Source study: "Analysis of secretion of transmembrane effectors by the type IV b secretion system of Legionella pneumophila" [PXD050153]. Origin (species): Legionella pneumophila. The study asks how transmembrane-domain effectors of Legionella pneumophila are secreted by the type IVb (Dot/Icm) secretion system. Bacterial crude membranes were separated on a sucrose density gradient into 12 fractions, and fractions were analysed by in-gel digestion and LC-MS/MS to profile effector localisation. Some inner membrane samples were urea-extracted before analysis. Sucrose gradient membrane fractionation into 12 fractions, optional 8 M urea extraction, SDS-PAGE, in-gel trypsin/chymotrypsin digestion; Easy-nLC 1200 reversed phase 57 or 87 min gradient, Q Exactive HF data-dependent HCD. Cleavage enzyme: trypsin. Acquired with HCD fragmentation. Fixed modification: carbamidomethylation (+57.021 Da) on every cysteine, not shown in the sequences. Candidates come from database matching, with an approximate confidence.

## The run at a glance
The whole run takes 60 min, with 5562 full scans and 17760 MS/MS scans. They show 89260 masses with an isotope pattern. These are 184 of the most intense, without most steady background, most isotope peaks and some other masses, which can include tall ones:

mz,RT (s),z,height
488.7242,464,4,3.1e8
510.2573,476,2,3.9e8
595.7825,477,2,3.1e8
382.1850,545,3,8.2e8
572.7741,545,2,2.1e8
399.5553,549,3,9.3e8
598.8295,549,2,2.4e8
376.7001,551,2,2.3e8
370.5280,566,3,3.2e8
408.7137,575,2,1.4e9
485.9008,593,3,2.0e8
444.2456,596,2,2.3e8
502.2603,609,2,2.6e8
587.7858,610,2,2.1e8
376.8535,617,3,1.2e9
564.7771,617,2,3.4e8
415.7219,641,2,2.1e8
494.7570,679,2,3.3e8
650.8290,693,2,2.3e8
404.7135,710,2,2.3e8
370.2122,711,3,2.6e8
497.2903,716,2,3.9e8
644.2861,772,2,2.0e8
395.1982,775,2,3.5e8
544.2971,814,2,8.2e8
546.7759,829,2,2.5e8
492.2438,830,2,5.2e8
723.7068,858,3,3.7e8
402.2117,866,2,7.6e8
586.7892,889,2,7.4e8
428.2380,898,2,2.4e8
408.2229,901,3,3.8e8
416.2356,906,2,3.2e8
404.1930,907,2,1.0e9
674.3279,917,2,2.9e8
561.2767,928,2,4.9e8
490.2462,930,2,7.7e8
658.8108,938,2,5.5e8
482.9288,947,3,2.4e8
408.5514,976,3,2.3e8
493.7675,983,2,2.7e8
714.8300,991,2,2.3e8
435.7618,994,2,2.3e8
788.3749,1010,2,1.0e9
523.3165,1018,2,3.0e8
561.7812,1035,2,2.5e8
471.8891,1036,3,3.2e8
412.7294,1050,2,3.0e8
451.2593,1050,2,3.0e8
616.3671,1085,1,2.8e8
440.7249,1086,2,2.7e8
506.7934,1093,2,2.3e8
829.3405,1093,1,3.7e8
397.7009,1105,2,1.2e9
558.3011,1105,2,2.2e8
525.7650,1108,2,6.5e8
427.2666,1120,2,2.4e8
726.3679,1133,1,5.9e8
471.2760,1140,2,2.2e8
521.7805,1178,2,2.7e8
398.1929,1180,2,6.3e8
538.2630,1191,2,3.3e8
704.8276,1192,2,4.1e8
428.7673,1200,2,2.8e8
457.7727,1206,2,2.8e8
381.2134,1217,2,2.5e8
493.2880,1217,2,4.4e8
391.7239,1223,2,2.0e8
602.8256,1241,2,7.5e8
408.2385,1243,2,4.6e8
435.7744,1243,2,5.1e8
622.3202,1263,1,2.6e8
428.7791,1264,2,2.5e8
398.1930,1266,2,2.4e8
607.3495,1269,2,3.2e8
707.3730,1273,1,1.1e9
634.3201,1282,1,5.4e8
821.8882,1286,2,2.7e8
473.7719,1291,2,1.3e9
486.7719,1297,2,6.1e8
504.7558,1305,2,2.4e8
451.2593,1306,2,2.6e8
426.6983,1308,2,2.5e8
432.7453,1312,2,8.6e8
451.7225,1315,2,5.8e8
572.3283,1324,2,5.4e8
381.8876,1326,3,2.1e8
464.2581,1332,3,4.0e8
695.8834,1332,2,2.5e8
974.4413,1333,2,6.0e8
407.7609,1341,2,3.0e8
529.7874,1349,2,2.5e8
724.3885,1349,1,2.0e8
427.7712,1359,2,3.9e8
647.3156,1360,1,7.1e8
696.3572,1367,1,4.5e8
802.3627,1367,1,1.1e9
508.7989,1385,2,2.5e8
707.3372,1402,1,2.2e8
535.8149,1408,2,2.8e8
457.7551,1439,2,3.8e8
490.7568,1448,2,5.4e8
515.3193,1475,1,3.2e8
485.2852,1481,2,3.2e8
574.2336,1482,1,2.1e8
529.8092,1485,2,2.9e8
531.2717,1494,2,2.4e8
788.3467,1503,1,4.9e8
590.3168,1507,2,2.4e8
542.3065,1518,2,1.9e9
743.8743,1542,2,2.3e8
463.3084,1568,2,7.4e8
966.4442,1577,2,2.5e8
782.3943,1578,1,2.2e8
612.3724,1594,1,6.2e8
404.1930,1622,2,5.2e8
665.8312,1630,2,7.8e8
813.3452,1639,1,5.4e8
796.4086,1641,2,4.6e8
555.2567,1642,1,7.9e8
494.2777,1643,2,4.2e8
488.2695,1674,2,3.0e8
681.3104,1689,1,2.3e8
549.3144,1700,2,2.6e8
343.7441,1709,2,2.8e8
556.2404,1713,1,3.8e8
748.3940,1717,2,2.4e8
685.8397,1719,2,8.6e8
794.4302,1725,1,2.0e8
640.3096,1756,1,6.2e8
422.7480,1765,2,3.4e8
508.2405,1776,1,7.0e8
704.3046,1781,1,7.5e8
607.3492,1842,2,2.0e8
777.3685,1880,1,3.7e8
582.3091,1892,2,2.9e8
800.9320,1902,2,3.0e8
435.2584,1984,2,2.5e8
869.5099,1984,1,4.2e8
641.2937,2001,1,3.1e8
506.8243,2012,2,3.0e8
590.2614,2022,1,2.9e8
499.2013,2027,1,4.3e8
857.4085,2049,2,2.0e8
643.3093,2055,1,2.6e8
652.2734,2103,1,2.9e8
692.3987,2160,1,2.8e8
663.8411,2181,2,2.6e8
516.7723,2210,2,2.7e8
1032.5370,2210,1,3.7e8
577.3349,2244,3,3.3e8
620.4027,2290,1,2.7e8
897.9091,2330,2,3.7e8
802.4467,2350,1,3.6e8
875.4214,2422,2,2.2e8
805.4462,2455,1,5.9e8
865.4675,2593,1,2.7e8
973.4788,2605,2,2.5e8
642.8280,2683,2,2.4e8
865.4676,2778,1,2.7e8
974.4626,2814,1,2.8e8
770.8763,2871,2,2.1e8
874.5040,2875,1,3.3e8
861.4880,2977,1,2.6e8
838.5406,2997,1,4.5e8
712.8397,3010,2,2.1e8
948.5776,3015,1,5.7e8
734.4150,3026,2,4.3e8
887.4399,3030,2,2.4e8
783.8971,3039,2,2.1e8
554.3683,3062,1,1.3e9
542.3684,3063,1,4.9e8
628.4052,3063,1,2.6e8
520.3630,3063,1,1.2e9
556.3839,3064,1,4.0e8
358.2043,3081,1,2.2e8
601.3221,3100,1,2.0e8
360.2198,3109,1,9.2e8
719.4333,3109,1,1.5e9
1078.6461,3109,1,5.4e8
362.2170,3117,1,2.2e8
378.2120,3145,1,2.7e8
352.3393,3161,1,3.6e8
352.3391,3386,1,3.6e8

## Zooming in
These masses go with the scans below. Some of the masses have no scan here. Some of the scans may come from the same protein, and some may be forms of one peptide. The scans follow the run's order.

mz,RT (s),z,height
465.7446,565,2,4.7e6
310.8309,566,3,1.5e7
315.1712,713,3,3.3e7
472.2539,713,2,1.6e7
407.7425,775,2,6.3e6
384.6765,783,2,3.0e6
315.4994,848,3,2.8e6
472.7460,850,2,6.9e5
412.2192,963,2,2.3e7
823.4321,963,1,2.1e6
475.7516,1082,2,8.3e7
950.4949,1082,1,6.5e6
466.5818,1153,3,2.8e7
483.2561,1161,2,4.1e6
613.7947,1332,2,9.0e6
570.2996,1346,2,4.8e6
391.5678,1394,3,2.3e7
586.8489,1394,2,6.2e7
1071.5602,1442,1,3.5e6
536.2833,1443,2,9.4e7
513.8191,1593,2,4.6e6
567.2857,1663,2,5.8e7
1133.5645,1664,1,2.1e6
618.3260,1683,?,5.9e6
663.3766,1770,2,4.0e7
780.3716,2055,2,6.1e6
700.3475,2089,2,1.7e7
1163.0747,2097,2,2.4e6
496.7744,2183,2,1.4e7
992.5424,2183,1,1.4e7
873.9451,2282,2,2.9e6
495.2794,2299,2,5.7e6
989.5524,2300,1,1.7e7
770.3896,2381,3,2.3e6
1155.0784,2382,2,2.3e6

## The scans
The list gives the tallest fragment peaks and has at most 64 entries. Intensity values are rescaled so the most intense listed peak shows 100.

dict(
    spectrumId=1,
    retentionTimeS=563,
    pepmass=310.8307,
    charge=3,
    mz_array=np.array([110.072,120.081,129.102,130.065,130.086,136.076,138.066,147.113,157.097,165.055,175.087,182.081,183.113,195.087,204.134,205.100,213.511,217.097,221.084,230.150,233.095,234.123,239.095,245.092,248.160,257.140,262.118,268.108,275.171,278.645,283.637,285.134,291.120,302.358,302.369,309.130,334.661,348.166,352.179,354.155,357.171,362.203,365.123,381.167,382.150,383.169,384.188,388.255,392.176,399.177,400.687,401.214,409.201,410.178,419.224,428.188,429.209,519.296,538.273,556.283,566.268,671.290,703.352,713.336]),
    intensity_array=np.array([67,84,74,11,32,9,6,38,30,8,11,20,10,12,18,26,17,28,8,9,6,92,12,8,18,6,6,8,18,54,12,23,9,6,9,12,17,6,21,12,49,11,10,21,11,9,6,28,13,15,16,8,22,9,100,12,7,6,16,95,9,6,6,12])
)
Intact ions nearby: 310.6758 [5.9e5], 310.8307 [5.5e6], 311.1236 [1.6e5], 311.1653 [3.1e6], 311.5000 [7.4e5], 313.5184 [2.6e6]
Best match: INFHGNTK [near certain]
Protein: Outer membrane protein assembly factor BamA (bamA, Q5ZY66)
Labelled peaks:
ion	m/z
Imm-H	110.072
Imm-F	120.081
y1-H2O	129.102
y1-NH3	130.086
y1	147.113
HG internal	195.087
y2-H2O	230.150
NF-CO internal	234.123
y2	248.160
FH-CO internal	257.140
NF internal	262.118
y5(2+)	278.645
FH internal	285.134
HGN internal	309.130
y6(2+)	352.179
y3	362.203
NFH internal	399.177
y7-NH3(2+)	400.687
y4-H2O	401.214
y7(2+)	409.201
HGNT internal	410.178
y4	419.224
y5-H2O	538.273
y5	556.283
y6	703.352

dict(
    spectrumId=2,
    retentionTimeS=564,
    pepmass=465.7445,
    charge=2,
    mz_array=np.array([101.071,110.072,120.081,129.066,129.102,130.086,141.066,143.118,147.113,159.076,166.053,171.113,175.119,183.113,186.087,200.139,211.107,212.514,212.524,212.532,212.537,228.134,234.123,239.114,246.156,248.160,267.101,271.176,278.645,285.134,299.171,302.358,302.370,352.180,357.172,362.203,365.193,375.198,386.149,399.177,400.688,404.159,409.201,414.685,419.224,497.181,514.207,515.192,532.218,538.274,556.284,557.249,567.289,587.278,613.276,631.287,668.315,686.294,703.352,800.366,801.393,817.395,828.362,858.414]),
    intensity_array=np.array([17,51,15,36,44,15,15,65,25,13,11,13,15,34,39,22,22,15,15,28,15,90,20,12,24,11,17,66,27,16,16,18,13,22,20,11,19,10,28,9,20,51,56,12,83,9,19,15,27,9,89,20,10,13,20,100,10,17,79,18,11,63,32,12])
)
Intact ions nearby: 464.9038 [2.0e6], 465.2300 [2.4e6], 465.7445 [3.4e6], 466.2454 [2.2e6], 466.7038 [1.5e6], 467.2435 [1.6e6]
Same neutral mass as scan 1, in a different charge state and at about the same time. Recurring here: that scan's y2, y3, y4, y5, y5(2+), y6, y6(2+) and y7(2+).
Best match: INFHGNTK [near certain]
Protein: Outer membrane protein assembly factor BamA (bamA, Q5ZY66)
Labelled peaks:
ion	m/z
Imm-H	110.072
Imm-F	120.081
y1-H2O	129.102
y1-NH3	130.086
y1	147.113
a2	200.139
b2-NH3	211.107
b2	228.134
y2	248.160
y5(2+)	278.645
FH internal	285.134
y6(2+)	352.180
y3	362.203
b3	375.198
NFH internal	399.177
y7-NH3(2+)	400.688
y7(2+)	409.201
y4	419.224
y5-H2O	538.274
y5	556.284
y6	703.352
y7-NH3	800.366
y7	817.395

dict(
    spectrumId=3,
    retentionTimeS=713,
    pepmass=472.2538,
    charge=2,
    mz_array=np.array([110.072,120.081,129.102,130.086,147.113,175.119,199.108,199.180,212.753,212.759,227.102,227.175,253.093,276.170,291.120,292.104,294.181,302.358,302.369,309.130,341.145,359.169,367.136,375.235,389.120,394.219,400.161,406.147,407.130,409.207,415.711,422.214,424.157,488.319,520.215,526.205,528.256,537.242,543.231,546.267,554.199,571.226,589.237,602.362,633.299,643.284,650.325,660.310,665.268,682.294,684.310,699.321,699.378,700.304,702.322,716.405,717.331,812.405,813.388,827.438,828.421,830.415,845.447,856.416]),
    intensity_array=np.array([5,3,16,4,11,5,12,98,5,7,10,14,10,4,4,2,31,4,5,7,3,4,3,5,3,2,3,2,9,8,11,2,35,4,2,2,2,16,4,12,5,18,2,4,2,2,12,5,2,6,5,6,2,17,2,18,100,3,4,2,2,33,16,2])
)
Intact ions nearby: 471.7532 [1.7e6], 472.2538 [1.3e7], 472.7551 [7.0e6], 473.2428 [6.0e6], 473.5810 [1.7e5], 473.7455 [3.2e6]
Best match: IIGNHDFK [near certain]
Protein: Outer membrane protein assembly factor BamA (bamA, Q5ZY66)
Labelled peaks:
ion	m/z
Imm-H	110.072
Imm-F	120.081
y1-H2O	129.102
y1-NH3	130.086
y1	147.113
a2	199.180
b2	227.175
HD internal	253.093
y2-H2O	276.170
y2	294.181
GNH internal	309.130
y6(2+)	359.169
NHD internal	367.136
HDF internal	400.161
y3	409.207
y7(2+)	415.711
IGNH internal	422.214
GNHD internal	424.157
y4-H2O	528.256
y4	546.267
b6-NH3	633.299
y5-NH3	643.284
b6	650.325
y5	660.310
y6-H2O	699.321
y6-NH3	700.304
y6	717.331
y7-H2O	812.405
y7-NH3	813.388
y7	830.415

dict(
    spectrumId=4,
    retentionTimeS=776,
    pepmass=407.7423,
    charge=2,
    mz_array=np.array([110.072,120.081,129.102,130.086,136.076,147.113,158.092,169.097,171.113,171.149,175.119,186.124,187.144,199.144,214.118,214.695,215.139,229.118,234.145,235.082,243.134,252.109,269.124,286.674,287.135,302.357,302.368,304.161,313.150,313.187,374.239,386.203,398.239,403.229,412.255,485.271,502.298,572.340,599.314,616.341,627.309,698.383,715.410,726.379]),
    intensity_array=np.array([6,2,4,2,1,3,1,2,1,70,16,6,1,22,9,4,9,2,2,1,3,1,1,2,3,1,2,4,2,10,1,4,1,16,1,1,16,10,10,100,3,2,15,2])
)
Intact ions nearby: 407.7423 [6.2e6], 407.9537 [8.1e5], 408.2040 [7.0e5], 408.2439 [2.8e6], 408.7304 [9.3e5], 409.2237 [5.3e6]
Best match: VVNVVER [near certain]
Protein: Outer membrane protein assembly factor BamA (bamA, Q5ZY66)
Labelled peaks:
ion	m/z
y1-NH3	158.092
a2	171.149
y1	175.119
VN-CO internal	186.124
b2	199.144
VN internal	214.118
VE internal	229.118
y2-NH3	287.135
y2	304.161
b3	313.187
y3-NH3	386.203
y3	403.229
b4	412.255
y4-NH3	485.271
y4	502.298
y5-NH3	599.314
y5	616.341
y6-NH3	698.383
y6	715.410

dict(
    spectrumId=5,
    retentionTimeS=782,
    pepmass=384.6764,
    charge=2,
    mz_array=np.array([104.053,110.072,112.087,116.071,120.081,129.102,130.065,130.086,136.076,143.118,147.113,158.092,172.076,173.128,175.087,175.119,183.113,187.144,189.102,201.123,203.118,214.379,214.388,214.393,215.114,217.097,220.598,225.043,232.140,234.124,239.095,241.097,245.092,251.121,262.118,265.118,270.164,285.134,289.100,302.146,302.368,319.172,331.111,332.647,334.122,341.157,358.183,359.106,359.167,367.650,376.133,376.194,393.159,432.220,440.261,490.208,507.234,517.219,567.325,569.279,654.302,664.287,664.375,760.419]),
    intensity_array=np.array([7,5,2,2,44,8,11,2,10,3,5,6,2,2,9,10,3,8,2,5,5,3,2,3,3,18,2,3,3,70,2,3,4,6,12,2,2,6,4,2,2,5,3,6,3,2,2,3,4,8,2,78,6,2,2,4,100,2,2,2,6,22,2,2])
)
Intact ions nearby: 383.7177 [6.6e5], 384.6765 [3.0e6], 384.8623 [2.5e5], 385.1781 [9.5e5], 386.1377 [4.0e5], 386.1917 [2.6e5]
Best match: NFMGSGR [near certain]
Protein: Outer membrane protein assembly factor BamA (bamA, Q5ZY66)
Labelled peaks:
ion	m/z
Imm-M	104.053
Imm-R-NH3	112.087
Imm-F	120.081
y1-NH3	158.092
y1	175.119
y2-NH3	215.114
y2	232.140
a2	234.124
b2-NH3	245.092
b2	262.118
y3-NH3	302.146
y3	319.172
y4-H2O	358.183
y4-NH3	359.167
b3-NH3	376.133
y4	376.194
b3	393.159
y5-NH3	490.208
y5	507.234
y6	654.302

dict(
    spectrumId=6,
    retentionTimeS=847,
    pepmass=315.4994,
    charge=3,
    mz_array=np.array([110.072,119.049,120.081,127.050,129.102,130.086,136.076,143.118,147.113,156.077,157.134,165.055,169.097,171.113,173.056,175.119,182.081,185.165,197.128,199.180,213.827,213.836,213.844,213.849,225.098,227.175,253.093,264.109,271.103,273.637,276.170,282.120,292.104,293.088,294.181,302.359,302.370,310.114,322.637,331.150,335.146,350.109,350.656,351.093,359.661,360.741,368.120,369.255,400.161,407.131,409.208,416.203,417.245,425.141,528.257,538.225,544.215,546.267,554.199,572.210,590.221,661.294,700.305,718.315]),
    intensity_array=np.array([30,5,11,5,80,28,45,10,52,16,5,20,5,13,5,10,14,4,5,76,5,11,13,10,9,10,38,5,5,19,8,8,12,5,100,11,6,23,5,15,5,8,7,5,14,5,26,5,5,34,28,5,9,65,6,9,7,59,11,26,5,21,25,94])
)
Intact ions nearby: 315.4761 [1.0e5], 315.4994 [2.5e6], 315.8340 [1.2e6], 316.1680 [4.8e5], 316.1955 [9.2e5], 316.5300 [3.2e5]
Compared with scan 3, this peptide measures about 0.98 Da heavier. Recurring here: that scan's b2, y1, y2, y3 and y4. Moved by the same mass, divided by the ion's charge: that scan's y5 to 661.294, y6 to 718.315, y6(2+) to 359.661, y7(2+) to 416.203.
Best match: IIGN[Deamidated]HDFK [near certain]
Protein: Outer membrane protein assembly factor BamA (bamA, Q5ZY66)
Labelled peaks:
ion	m/z
Imm-H	110.072
Imm-F	120.081
y1-H2O	129.102
y1-NH3	130.086
IG-CO internal	143.118
y1	147.113
IG internal	171.113
GN[Deamidated] internal	173.056
a2	199.180
N[Deamidated]H-CO internal	225.098
b2	227.175
N[Deamidated]H internal	253.093
y4(2+)	273.637
y2-H2O	276.170
y2	294.181
GN[Deamidated]H internal	310.114
y5-NH3(2+)	322.637
y5(2+)	331.150
y6-H2O(2+)	350.656
y6(2+)	359.661
N[Deamidated]HD internal	368.120
HDF internal	400.161
y3	409.208
y7(2+)	416.203
GN[Deamidated]HD internal	425.141
y4-H2O	528.257
y4	546.267
y5	661.294
y6-H2O	700.305
y6	718.315

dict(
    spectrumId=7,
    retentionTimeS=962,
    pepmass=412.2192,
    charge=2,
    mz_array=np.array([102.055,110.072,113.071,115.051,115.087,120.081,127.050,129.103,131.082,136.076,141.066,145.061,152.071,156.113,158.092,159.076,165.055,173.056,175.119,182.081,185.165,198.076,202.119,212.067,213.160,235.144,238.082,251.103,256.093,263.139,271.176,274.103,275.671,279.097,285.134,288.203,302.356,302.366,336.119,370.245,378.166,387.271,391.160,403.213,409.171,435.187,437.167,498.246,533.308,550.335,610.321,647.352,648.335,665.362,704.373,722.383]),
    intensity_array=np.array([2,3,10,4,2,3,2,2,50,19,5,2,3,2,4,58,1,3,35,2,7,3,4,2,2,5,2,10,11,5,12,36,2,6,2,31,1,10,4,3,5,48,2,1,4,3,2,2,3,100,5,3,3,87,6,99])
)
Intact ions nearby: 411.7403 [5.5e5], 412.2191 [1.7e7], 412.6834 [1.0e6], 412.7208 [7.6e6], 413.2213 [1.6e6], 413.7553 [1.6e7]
Best match: TGDYVLR [near certain]
Protein: Outer membrane protein assembly factor BamA (bamA, Q5ZY66)
Labelled peaks:
ion	m/z
a2	131.082
Imm-Y	136.076
b2-H2O	141.066
GD-CO internal	145.061
y1-NH3	158.092
b2	159.076
GD internal	173.056
y1	175.119
VL-CO internal	185.165
VL internal	213.160
YV-CO internal	235.144
DY-CO internal	251.103
b3-H2O	256.093
YV internal	263.139
y2-NH3	271.176
b3	274.103
y4(2+)	275.671
DY internal	279.097
y2	288.203
GDY internal	336.119
y3-NH3	370.245
DYV internal	378.166
y3	387.271
precursor-H2O(2+)	403.213
a4	409.171
GDYV internal	435.187
b4	437.167
y4-NH3	533.308
y4	550.335
y5-H2O	647.352
y5-NH3	648.335
y5	665.362
y6-H2O	704.373
y6	722.383

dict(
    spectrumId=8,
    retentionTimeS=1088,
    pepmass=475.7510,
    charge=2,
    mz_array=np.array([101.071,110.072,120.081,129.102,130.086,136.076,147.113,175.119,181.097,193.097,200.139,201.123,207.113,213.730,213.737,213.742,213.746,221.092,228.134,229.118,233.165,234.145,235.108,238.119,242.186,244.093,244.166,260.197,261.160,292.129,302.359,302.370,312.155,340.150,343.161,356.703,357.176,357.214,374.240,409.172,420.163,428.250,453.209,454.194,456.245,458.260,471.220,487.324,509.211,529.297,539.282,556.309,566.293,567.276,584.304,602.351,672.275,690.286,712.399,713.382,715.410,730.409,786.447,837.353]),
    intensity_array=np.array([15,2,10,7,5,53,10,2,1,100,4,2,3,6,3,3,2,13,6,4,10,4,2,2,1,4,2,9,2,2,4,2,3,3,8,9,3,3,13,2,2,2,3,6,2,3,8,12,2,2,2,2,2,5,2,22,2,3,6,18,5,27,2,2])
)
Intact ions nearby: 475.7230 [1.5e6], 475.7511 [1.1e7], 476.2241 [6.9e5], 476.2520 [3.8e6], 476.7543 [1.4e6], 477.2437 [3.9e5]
Best match: GYQDINIK [near certain]
Protein: Outer membrane protein assembly factor BamA (bamA, Q5ZY66)
Labelled peaks:
ion	m/z
Imm-Q	101.071
y1-H2O	129.102
y1-NH3	130.086
Imm-Y	136.076
y1	147.113
a2	193.097
IN-CO internal	200.139
DI-CO internal	201.123
b2	221.092
IN internal	228.134
DI internal	229.118
y2-H2O	242.186
QD internal	244.093
y4(2+)	244.166
y2	260.197
YQ internal	292.129
DIN internal	343.161
y6-H2O(2+)	356.703
QDI internal	357.176
y3-NH3	357.214
y3	374.240
DINI internal	456.245
QDIN internal	471.220
y4	487.324
y5	602.351
y6-H2O	712.399
y6-NH3	713.382
y6	730.409

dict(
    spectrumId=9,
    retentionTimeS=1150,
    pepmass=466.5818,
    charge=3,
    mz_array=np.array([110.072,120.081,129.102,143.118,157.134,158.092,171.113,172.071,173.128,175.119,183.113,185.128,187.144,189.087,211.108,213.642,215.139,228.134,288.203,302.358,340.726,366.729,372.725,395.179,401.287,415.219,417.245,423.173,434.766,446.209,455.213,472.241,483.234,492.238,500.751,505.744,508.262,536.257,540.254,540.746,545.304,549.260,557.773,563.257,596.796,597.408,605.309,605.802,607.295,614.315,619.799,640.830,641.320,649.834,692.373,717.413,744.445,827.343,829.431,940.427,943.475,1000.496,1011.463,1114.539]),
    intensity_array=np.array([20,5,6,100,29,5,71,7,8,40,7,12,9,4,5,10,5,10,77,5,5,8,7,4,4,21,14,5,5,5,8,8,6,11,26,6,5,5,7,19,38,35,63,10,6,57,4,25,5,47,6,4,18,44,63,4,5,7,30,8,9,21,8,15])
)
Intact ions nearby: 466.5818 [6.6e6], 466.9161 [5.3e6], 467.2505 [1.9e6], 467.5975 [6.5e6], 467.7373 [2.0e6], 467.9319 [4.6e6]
Best match: VALNGNHFQEIR [near certain]
Protein: Outer membrane protein assembly factor BamA (bamA, Q5ZY66)
Labelled peaks:
ion	m/z
Imm-H	110.072
Imm-F	120.081
a2	143.118
AL-CO internal	157.134
y1-NH3	158.092
b2	171.113
NG internal	172.071
y1	175.119
AL internal	185.128
LN internal	228.134
y2	288.203
y6(2+)	415.219
y3	417.245
NGNH internal	423.173
y7(2+)	472.241
y8-NH3(2+)	492.238
y8(2+)	500.751
y4	545.304
y9-NH3(2+)	549.260
y9(2+)	557.773
y10-H2O(2+)	605.309
y10-NH3(2+)	605.802
y10(2+)	614.315
y11-H2O(2+)	640.830
y11-NH3(2+)	641.320
y11(2+)	649.834
y5	692.373
y6	829.431
y7	943.475
y8	1000.496
y9	1114.539

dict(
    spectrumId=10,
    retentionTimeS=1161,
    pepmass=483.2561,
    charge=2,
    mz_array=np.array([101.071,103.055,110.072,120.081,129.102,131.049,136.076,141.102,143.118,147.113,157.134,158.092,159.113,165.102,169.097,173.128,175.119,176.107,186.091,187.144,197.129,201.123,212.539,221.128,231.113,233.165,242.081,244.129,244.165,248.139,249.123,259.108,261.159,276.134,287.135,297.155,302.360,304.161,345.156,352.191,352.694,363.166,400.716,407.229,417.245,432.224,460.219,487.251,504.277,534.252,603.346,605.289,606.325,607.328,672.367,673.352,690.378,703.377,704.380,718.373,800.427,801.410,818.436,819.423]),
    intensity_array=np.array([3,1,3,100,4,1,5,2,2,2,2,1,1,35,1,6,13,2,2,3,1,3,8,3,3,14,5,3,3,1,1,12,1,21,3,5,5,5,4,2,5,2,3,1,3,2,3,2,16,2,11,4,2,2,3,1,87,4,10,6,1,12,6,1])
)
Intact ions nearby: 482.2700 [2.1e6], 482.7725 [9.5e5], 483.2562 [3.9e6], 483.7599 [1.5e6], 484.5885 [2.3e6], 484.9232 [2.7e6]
Best match: FQSVSLER [near certain]
Protein: Outer membrane protein assembly factor BamA (bamA, Q5ZY66)
Labelled peaks:
ion	m/z
Imm-Q	101.071
Imm-F	120.081
y1-NH3	158.092
SL-CO internal	173.128
y1	175.119
SL internal	201.123
y4-NH3(2+)	244.129
a2	248.139
b2-NH3	259.108
b2	276.134
y2-NH3	287.135
y2	304.161
b3-H2O	345.156
b3	363.166
y7-H2O(2+)	400.716
y3	417.245
y4-NH3	487.251
y4	504.277
y5	603.346
y6-H2O	672.367
y6-NH3	673.352
y6	690.378
y7-H2O	800.427
y7-NH3	801.410
y7	818.436

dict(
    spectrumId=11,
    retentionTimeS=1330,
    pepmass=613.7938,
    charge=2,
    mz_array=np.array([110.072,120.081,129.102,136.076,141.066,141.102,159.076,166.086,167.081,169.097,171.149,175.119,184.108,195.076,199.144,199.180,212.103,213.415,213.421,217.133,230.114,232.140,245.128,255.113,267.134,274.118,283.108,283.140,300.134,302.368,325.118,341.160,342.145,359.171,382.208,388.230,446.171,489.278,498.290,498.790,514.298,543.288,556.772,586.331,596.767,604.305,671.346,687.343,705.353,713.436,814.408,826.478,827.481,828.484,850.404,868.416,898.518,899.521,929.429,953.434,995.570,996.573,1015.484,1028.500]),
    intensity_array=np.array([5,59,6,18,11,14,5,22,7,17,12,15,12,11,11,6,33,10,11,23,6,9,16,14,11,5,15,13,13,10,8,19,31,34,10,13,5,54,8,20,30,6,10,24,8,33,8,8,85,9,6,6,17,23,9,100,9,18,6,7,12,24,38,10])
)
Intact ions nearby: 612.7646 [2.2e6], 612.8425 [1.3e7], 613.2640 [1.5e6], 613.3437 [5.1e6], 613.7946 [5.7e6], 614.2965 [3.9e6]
Best match: NPFYTDTGVGR [near certain]
Protein: Outer membrane protein assembly factor BamA (bamA, Q5ZY66)
Labelled peaks:
ion	m/z
Imm-F	120.081
Imm-Y	136.076
TG-H2O internal	141.066
TG internal	159.076
y1	175.119
a2	184.108
b2-NH3	195.076
b2	212.103
PF-CO internal	217.133
y2	232.140
PF internal	245.128
b3-H2O	341.160
b3-NH3	342.145
b3	359.171
y4	388.230
y5	489.278
y10(2+)	556.772
y6	604.305
y7-H2O	687.343
y7	705.353
y8-H2O	850.404
y8	868.416
y9	1015.484

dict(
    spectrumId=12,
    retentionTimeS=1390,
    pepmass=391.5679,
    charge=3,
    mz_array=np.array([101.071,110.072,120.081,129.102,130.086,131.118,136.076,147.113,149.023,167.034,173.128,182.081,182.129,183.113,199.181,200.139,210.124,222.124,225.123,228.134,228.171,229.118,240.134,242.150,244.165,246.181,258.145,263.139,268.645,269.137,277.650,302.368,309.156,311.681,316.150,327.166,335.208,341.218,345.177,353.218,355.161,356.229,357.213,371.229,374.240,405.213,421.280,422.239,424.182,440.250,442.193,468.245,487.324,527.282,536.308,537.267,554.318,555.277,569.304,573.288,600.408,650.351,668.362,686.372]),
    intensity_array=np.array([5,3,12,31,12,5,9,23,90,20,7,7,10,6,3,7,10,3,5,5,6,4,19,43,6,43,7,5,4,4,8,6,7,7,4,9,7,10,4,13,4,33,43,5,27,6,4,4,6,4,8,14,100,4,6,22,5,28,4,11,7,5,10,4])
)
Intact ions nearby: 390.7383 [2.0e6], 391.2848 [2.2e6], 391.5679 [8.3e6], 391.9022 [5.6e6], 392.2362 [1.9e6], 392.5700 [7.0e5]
Best match: EKIDSLIQVK [near certain]
Protein: Outer membrane protein assembly factor BamA (bamA, Q5ZY66)
Labelled peaks:
ion	m/z
Imm-Q	101.071
y1-H2O	129.102
y1-NH3	130.086
y1	147.113
QV-CO internal	200.139
QV internal	228.134
y2-H2O	228.171
ID internal	229.118
b2-H2O	240.134
IQ internal	242.150
y4(2+)	244.165
y2	246.181
b2	258.145
IDS internal	316.150
IQV internal	341.218
b3-H2O	353.218
y3-H2O	356.229
y3-NH3	357.213
b3	371.229
y3	374.240
b4-H2O	468.245
y4	487.324
b5-H2O	555.277
b5	573.288
y5	600.408
b6-H2O	668.362
b6	686.372

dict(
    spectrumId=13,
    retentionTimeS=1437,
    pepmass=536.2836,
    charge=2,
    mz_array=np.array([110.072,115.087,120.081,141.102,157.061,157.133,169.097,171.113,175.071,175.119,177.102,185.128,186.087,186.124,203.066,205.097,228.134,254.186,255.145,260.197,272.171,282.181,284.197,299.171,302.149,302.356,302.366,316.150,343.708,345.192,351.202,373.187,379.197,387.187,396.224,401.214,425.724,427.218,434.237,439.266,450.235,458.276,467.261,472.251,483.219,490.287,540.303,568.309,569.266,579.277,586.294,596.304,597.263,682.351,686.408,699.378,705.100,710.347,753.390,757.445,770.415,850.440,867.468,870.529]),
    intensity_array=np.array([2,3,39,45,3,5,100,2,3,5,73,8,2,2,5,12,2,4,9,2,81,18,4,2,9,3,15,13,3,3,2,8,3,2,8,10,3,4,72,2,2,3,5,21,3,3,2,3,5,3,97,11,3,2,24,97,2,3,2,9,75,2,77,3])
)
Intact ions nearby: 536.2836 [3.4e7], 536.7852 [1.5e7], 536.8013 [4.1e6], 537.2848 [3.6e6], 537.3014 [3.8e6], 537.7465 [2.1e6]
Best match: GFPAINAEPR [near certain]
Protein: Outer membrane protein assembly factor BamA (bamA, Q5ZY66)
Labelled peaks:
ion	m/z
Imm-F	120.081
PA-CO internal	141.102
AI-CO internal	157.133
PA internal	169.097
y1	175.119
a2	177.102
AI internal	185.128
NA internal	186.087
b2	205.097
IN internal	228.134
y2-NH3	255.145
y2	272.171
PAI internal	282.181
AIN internal	299.171
b3	302.149
a4	345.192
b4	373.187
PAIN internal	396.224
y3	401.214
y8-NH3(2+)	425.724
y8(2+)	434.237
PAINA internal	467.261
y4	472.251
y5-NH3	569.266
y5	586.294
PAINAE internal	596.304
y6-NH3	682.351
y6	699.378
y7-NH3	753.390
y7	770.415
y8-NH3	850.440
y8	867.468

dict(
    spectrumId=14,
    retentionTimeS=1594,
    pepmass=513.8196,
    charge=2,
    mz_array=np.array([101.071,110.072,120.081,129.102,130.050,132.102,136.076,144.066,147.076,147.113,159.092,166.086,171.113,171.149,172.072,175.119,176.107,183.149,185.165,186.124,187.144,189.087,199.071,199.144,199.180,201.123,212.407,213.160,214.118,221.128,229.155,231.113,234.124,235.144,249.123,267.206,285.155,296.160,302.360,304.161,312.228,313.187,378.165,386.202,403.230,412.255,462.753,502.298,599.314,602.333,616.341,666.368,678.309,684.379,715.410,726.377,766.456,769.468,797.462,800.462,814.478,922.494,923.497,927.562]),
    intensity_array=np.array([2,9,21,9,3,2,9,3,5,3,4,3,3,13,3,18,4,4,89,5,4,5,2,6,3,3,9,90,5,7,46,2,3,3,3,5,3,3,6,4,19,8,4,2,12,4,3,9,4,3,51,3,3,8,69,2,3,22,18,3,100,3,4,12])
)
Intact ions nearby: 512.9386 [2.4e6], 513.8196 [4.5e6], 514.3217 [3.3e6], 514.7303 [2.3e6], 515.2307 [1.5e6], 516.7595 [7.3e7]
Compared with scan 4, the neutral mass is about 212.15 Da heavier. Shared peaks include scan 4's y1, y2, y3, y4, y5 and y6.
Best match: VLVVNVVER [near certain]
Protein: Outer membrane protein assembly factor BamA (bamA, Q5ZY66)
Labelled peaks:
ion	m/z
VV-CO internal	171.149
y1	175.119
a2	185.165
VN-CO internal	186.124
VV internal	199.144
b2	213.160
VN internal	214.118
y2	304.161
b3	312.228
VVN internal	313.187
y3-NH3	386.202
y3	403.230
VVNV internal	412.255
y4	502.298
y5-NH3	599.314
y5	616.341
y6	715.410
y7	814.478
y8	927.562

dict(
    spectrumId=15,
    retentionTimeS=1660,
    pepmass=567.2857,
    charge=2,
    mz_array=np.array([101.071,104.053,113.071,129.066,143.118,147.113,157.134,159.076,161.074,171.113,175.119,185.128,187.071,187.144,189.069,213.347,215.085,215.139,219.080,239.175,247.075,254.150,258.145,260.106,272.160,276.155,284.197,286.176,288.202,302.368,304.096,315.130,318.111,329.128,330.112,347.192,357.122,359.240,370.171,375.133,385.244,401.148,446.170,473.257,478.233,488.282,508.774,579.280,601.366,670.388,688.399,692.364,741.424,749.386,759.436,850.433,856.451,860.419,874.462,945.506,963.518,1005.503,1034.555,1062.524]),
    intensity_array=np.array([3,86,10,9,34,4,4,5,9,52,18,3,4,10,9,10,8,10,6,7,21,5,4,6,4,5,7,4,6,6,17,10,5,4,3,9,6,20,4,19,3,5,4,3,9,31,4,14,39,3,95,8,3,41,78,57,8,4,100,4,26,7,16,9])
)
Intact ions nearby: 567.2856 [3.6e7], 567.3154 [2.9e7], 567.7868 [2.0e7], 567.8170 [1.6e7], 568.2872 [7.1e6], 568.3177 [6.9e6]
Best match: AGMDASLEALR [near certain]
Protein: Outer membrane protein assembly factor BamA (bamA, Q5ZY66)
Labelled peaks:
ion	m/z
a2	101.071
Imm-M	104.053
b2	129.066
AL-CO internal	157.134
AS internal	159.076
GM-CO internal	161.074
y1	175.119
AL internal	185.128
DA internal	187.071
GM internal	189.069
MD-CO internal	219.080
MD internal	247.075
ASL-H2O internal	254.150
b3	260.106
ASL internal	272.160
y2	288.202
GMD internal	304.096
MDA internal	318.111
b4-H2O	357.122
y3	359.240
b4	375.133
b5	446.170
y4	488.282
y5	601.366
y6-H2O	670.388
y6	688.399
y7-H2O	741.424
y7	759.436
y8-H2O	856.451
y8	874.462
y9	1005.503
y10	1062.524

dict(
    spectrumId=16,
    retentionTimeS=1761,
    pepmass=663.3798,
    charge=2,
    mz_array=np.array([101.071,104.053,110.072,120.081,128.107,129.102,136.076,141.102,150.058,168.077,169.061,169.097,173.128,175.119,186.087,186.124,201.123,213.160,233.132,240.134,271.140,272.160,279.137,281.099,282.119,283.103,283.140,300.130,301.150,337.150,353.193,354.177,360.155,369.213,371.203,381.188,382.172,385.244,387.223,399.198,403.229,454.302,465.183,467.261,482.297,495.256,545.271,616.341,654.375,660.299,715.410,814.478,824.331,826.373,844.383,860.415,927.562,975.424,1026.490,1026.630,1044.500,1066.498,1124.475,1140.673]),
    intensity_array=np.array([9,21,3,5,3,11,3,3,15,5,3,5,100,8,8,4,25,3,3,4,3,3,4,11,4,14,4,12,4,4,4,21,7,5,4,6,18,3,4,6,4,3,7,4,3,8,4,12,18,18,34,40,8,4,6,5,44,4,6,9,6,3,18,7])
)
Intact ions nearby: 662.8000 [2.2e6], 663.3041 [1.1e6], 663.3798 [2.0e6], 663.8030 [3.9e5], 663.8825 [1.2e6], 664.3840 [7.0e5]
Compared with scan 14, the neutral mass is about 299.12 Da heavier. Recurring here: scan 14's y1, y3, y5, y6, y7 and y8.
Best match: QGNVLVVNVVER [near certain]
Protein: Outer membrane protein assembly factor BamA (bamA, Q5ZY66)
Labelled peaks:
ion	m/z
a1	101.071
b2-H2O	168.077
b2-NH3	169.061
y1	175.119
b2	186.087
VL internal	213.160
GNV internal	271.140
b3-H2O	282.119
b3-NH3	283.103
b3	300.130
a4	371.203
b4-H2O	381.188
b4-NH3	382.172
b4	399.198
y3	403.229
b5-NH3	495.256
y5	616.341
precursor-H2O(2+)	654.375
y6	715.410
y7	814.478
y8	927.562
y9	1026.630
y10	1140.673

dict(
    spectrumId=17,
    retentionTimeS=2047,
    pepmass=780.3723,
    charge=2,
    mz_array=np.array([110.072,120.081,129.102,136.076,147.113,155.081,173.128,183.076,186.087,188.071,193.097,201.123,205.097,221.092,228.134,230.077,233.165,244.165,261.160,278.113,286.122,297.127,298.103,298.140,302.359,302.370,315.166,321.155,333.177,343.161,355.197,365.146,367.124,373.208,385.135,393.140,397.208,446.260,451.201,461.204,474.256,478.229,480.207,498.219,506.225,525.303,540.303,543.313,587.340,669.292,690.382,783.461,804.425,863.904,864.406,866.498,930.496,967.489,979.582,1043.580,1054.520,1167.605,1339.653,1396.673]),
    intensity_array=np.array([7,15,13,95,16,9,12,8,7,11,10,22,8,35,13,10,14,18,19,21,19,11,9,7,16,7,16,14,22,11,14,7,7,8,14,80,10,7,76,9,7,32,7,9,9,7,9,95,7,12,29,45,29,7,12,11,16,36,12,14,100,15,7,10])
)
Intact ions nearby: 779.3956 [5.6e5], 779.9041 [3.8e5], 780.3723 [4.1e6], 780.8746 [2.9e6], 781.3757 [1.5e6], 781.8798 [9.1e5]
Best match: YGGDISYNFPLGEK [near certain]
Protein: Outer membrane protein assembly factor BamA (bamA, Q5ZY66)
Labelled peaks:
ion	m/z
Imm-F	120.081
y1-H2O	129.102
Imm-Y	136.076
y1	147.113
IS-CO internal	173.128
a2	193.097
IS internal	201.123
b2	221.092
GGD internal	230.077
b3	278.113
y3-H2O	315.166
y3	333.177
GGDI internal	343.161
a4	365.146
b4	393.140
PLGE internal	397.208
y4	446.260
a5	478.229
b5	506.225
y5-H2O	525.303
y5	543.313
y6	690.382
y7	804.425
y8	967.489
y9	1054.520
y10	1167.605
y12	1339.653
y13	1396.673

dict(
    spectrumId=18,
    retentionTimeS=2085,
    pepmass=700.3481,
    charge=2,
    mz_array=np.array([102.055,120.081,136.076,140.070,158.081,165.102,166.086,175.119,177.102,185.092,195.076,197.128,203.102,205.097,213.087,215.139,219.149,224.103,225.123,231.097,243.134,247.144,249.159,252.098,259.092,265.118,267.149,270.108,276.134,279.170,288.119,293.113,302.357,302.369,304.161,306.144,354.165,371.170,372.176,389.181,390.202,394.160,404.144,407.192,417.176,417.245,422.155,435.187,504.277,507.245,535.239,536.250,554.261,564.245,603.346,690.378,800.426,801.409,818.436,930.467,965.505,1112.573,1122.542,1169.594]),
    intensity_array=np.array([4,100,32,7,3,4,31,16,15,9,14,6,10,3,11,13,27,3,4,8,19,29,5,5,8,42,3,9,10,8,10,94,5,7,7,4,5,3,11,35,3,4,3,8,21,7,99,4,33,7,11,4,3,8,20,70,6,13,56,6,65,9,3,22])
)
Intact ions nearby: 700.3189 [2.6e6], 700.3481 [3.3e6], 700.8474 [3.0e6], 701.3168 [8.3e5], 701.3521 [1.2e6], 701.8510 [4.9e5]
Against scan 10, this peptide measures about 434.18 Da heavier. Shared peaks include scan 10's y1, y2, y3, y4, y5, y6 and y7.
Best match: ETGFFQSVSLER [near certain]
Protein: Outer membrane protein assembly factor BamA (bamA, Q5ZY66)
Labelled peaks:
ion	m/z
a1	102.055
Imm-F	120.081
y1	175.119
GF-CO internal	177.102
a2	203.102
GF internal	205.097
b2-H2O	213.087
LE-CO internal	215.139
LE-H2O internal	225.123
b2	231.097
LE internal	243.134
b3-H2O	270.108
FQ internal	276.134
b3	288.119
y2	304.161
TGF internal	306.144
a4	407.192
b4-H2O	417.176
y3	417.245
b4	435.187
y4	504.277
b5-H2O	564.245
y5	603.346
y6	690.378
y7-H2O	800.426
y7-NH3	801.409
y7	818.436
y8	965.505
y9	1112.573
y10	1169.594

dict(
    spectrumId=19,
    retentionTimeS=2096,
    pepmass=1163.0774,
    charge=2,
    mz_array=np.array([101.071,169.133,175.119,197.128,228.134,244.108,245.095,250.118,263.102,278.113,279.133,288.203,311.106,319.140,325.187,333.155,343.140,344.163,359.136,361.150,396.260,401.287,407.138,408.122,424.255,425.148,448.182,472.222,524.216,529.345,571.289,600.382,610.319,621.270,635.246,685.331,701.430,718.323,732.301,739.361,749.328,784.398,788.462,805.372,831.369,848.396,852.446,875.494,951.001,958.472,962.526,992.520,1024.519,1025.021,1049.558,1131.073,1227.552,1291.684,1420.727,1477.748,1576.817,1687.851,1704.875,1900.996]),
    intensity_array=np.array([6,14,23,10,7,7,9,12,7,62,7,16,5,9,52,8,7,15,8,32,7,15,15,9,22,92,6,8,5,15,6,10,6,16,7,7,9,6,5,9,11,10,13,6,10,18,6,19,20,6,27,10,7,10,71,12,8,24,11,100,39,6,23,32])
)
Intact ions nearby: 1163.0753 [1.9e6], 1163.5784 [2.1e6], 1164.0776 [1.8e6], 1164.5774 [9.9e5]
Best match: NYM[Oxidation]PVQVGEEISSSSTAQIIR [near certain]
Protein: Outer membrane protein assembly factor BamA (bamA, Q5ZY66)
Labelled peaks:
ion	m/z
Imm-Q	101.071
PV-CO internal	169.133
y1	175.119
PV internal	197.128
VQ internal	228.134
M[Oxidation]P internal	245.095
a2	250.118
b2	278.113
y2	288.203
YM[Oxidation] internal	311.106
PVQ internal	325.187
M[Oxidation]PV internal	344.163
b3-CH4SO	361.150
y3	401.287
b3-H2O	407.138
b3-NH3	408.122
PVQV internal	424.255
b3	425.148
M[Oxidation]PVQ internal	472.222
y4	529.345
y5	600.382
PVQVGE internal	610.319
b5	621.270
b6-CH4SO	685.331
y6	701.430
b6-NH3	732.301
b6	749.328
b7-CH4SO	784.398
y7	788.462
b7-NH3	831.369
b7	848.396
y8	875.494
y18(2+)	951.001
y9	962.526
y19-CH4SO(2+)	992.520
y19(2+)	1024.519
y19(2+) 13C	1025.021
y10	1049.558
precursor-CH4SO(2+)	1131.073
y12	1291.684
y13	1420.727
y14	1477.748
y15	1576.817
y16-NH3	1687.851
y16	1704.875
y18	1900.996

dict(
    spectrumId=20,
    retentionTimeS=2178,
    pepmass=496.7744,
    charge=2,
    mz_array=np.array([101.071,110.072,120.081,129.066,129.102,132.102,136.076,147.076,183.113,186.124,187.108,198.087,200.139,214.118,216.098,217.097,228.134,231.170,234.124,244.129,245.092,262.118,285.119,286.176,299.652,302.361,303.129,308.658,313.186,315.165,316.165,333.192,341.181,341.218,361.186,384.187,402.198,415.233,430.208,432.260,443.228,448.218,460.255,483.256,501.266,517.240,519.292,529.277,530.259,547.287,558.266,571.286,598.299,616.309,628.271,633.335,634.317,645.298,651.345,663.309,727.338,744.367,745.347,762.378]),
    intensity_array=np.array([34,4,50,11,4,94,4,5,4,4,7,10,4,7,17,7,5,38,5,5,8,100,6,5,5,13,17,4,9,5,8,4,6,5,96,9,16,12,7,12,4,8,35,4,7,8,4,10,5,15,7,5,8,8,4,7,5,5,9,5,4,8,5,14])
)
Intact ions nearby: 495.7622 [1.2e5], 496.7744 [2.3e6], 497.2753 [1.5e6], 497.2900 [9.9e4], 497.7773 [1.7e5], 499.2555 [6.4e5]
Best match: FNVVSSQVL [near certain]
Protein: Outer membrane protein assembly factor BamA (bamA, Q5ZY66)
Labelled peaks:
ion	m/z
Imm-Q	101.071
Imm-F	120.081
y1	132.102
NV-CO internal	186.124
VS internal	187.108
SQ-H2O internal	198.087
QV-CO internal	200.139
NV internal	214.118
SQ internal	216.098
QV internal	228.134
y2	231.170
a2	234.124
b2-NH3	245.092
b2	262.118
SSQ-H2O internal	285.119
VVS internal	286.176
SSQ internal	303.129
NVV internal	313.186
SQV internal	315.165
a3	333.192
y3-H2O	341.218
b3	361.186
VSSQ internal	402.198
a4	432.260
b4-NH3	443.228
b4	460.255
a5	519.292
b5-H2O	529.277
b5-NH3	530.259
b5	547.287
b6-H2O	616.309
b6	634.317
b7-H2O	744.367
b7-NH3	745.347
b7	762.378

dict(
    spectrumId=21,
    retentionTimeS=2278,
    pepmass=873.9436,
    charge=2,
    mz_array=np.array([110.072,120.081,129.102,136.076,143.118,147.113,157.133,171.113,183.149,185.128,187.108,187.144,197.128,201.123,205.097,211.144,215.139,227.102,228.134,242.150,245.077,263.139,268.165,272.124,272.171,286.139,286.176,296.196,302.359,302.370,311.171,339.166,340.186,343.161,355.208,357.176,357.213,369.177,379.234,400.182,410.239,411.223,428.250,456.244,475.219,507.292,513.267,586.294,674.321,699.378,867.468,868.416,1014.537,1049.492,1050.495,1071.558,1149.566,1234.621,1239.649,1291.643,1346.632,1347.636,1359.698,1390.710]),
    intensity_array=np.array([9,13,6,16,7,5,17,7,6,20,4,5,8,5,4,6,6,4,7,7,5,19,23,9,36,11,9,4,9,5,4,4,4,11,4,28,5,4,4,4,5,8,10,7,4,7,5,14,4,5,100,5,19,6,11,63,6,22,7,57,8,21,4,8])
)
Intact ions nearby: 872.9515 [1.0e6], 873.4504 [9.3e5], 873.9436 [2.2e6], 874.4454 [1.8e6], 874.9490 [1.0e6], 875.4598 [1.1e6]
Against scan 13, the neutral mass is about 675.32 Da heavier. Shared peaks include that scan's y2, y5, y6 and y8.
Best match: ALGDVGYGFPAINAEPR [near certain]
Protein: Outer membrane protein assembly factor BamA (bamA, Q5ZY66)
Labelled peaks:
ion	m/z
Imm-F	120.081
Imm-Y	136.076
LG-CO internal	143.118
a2	157.133
LG internal	171.113
b2	185.128
GF internal	205.097
EP internal	227.102
IN internal	228.134
b3	242.150
GDV internal	272.124
y2	272.171
LGD internal	286.139
b4-H2O	339.166
b4	357.176
a5	428.250
b5	456.244
b6	513.267
y5	586.294
y6	699.378
y8	867.468
y9	1014.537
y10	1071.558
y11	1234.621
y12	1291.643
y13	1390.710

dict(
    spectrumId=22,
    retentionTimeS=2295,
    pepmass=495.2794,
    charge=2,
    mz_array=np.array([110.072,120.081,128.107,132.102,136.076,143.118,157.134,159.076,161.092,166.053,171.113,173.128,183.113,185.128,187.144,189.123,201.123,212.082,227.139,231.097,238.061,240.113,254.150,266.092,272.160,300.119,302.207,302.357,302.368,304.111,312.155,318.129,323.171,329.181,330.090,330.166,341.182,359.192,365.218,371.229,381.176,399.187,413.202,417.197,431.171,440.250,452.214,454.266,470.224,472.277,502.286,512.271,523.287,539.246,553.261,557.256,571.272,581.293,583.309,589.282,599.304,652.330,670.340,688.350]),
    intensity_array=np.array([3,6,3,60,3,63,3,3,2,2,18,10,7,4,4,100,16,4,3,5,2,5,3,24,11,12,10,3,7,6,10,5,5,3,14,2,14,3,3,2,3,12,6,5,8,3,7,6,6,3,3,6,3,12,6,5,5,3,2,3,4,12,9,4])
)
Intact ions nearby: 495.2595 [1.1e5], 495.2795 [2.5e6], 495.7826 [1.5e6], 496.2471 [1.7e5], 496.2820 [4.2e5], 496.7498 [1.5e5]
Best match: VTESISAIGL [near certain]
Protein: Outer membrane protein assembly factor BamA (bamA, Q5ZY66)
Labelled peaks:
ion	m/z
y1	132.102
AI-CO internal	157.134
SA internal	159.076
y2-H2O	171.113
a2	173.128
b2-H2O	183.113
AI internal	185.128
y2	189.123
b2	201.123
TE internal	231.097
ISA-H2O internal	254.150
ISA internal	272.160
TES-H2O internal	300.119
y3	302.207
b3-H2O	312.155
TES internal	318.129
SAIG internal	329.181
b3	330.166
SISA internal	359.192
b4-H2O	399.187
b4	417.197
b5-H2O	512.271
b6-H2O	599.304
b7-H2O	670.340
b7	688.350

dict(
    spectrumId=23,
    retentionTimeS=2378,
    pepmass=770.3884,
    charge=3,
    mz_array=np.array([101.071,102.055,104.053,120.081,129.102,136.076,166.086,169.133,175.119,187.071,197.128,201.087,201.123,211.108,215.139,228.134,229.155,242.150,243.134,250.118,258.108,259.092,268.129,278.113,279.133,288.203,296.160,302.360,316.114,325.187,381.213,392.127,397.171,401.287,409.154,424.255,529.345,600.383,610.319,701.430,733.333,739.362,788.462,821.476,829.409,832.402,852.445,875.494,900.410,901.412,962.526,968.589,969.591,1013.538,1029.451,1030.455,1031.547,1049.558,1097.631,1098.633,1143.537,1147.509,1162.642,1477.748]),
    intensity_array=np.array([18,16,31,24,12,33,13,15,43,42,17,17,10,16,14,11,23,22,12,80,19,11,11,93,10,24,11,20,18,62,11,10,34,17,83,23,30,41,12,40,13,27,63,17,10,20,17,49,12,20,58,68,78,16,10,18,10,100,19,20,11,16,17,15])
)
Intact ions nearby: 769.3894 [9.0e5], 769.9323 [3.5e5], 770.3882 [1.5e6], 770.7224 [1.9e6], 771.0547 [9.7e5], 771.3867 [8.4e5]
Relative to scan 19, the neutral mass is about 16.00 Da lighter. The peaks in common include that scan's y4, y5, y6, y7, y8, y9, y10 and y14. Moved by the same mass: scan 19's b3 to 409.154, b6 to 733.333, b7 to 832.402.
Best match: NYMPVQVGEEISSSSTAQIIR [near certain]
Protein: Outer membrane protein assembly factor BamA (bamA, Q5ZY66)
Labelled peaks:
ion	m/z
Imm-Q	101.071
Imm-E	102.055
Imm-M	104.053
Imm-Y	136.076
PV-CO internal	169.133
y1	175.119
GE internal	187.071
PV internal	197.128
IS internal	201.123
EI-CO internal	215.139
VQ internal	228.134
QI internal	242.150
EI internal	243.134
a2	250.118
EE internal	259.092
b2	278.113
y2	288.203
GEE internal	316.114
PVQ internal	325.187
b3-NH3	392.127
y3	401.287
b3	409.154
PVQV internal	424.255
y4	529.345
y5	600.383
PVQVGE internal	610.319
y6	701.430
b6	733.333
y7	788.462
b7	832.402
y8	875.494
y9	962.526
y10-H2O	1031.547
y10	1049.558
b10	1147.509
y11	1162.642
y14	1477.748

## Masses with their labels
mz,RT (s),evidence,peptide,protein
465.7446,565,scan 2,INFHGNTK,bamA
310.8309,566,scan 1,INFHGNTK,bamA
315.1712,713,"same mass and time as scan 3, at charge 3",IIGNHDFK,bamA
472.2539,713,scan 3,IIGNHDFK,bamA
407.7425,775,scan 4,VVNVVER,bamA
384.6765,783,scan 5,NFMGSGR,bamA
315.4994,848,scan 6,IIGN[Deamidated]HDFK,bamA
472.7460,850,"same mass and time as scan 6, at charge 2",IIGN[Deamidated]HDFK,bamA
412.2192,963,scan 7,TGDYVLR,bamA
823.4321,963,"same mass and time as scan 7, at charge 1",TGDYVLR,bamA
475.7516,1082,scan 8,GYQDINIK,bamA
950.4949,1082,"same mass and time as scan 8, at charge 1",GYQDINIK,bamA
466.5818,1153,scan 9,VALNGNHFQEIR,bamA
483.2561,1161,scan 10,FQSVSLER,bamA
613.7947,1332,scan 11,NPFYTDTGVGR,bamA
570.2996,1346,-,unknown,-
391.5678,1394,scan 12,EKIDSLIQVK,bamA
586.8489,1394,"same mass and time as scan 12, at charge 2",EKIDSLIQVK,bamA
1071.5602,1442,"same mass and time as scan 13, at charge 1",GFPAINAEPR,bamA
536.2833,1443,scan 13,GFPAINAEPR,bamA
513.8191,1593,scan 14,VLVVNVVER,bamA
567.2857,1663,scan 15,AGMDASLEALR,bamA
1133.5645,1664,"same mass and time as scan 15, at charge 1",AGMDASLEALR,bamA
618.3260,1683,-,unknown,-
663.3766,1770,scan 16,QGNVLVVNVVER,bamA
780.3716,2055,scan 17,YGGDISYNFPLGEK,bamA
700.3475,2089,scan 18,ETGFFQSVSLER,bamA
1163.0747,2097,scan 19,NYM[Oxidation]PVQVGEEISSSSTAQIIR,bamA
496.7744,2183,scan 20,FNVVSSQVL,bamA
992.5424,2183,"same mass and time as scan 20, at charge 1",FNVVSSQVL,bamA
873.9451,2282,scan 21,ALGDVGYGFPAINAEPR,bamA
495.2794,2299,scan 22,VTESISAIGL,bamA
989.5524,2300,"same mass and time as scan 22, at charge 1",VTESISAIGL,bamA
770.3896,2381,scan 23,NYMPVQVGEEISSSSTAQIIR,bamA
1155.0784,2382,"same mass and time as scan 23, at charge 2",NYMPVQVGEEISSSSTAQIIR,bamA

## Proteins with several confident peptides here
- Scans 1, 2, 3, 4, 5, 6, 7, 8, 9, 10, 11, 12, 13, 14, 15, 16, 17, 18, 19, 20, 21, 22 and 23: 20 peptides of Outer membrane protein assembly factor BamA (bamA, Q5ZY66). These scans cover residues 66-86, 90-113, 204-211, 239-249, 260-268, 304-313, 323-349, 374-388, 469-475, 496-506, 530-543, 551-558 and 570-581 of its 786 residues.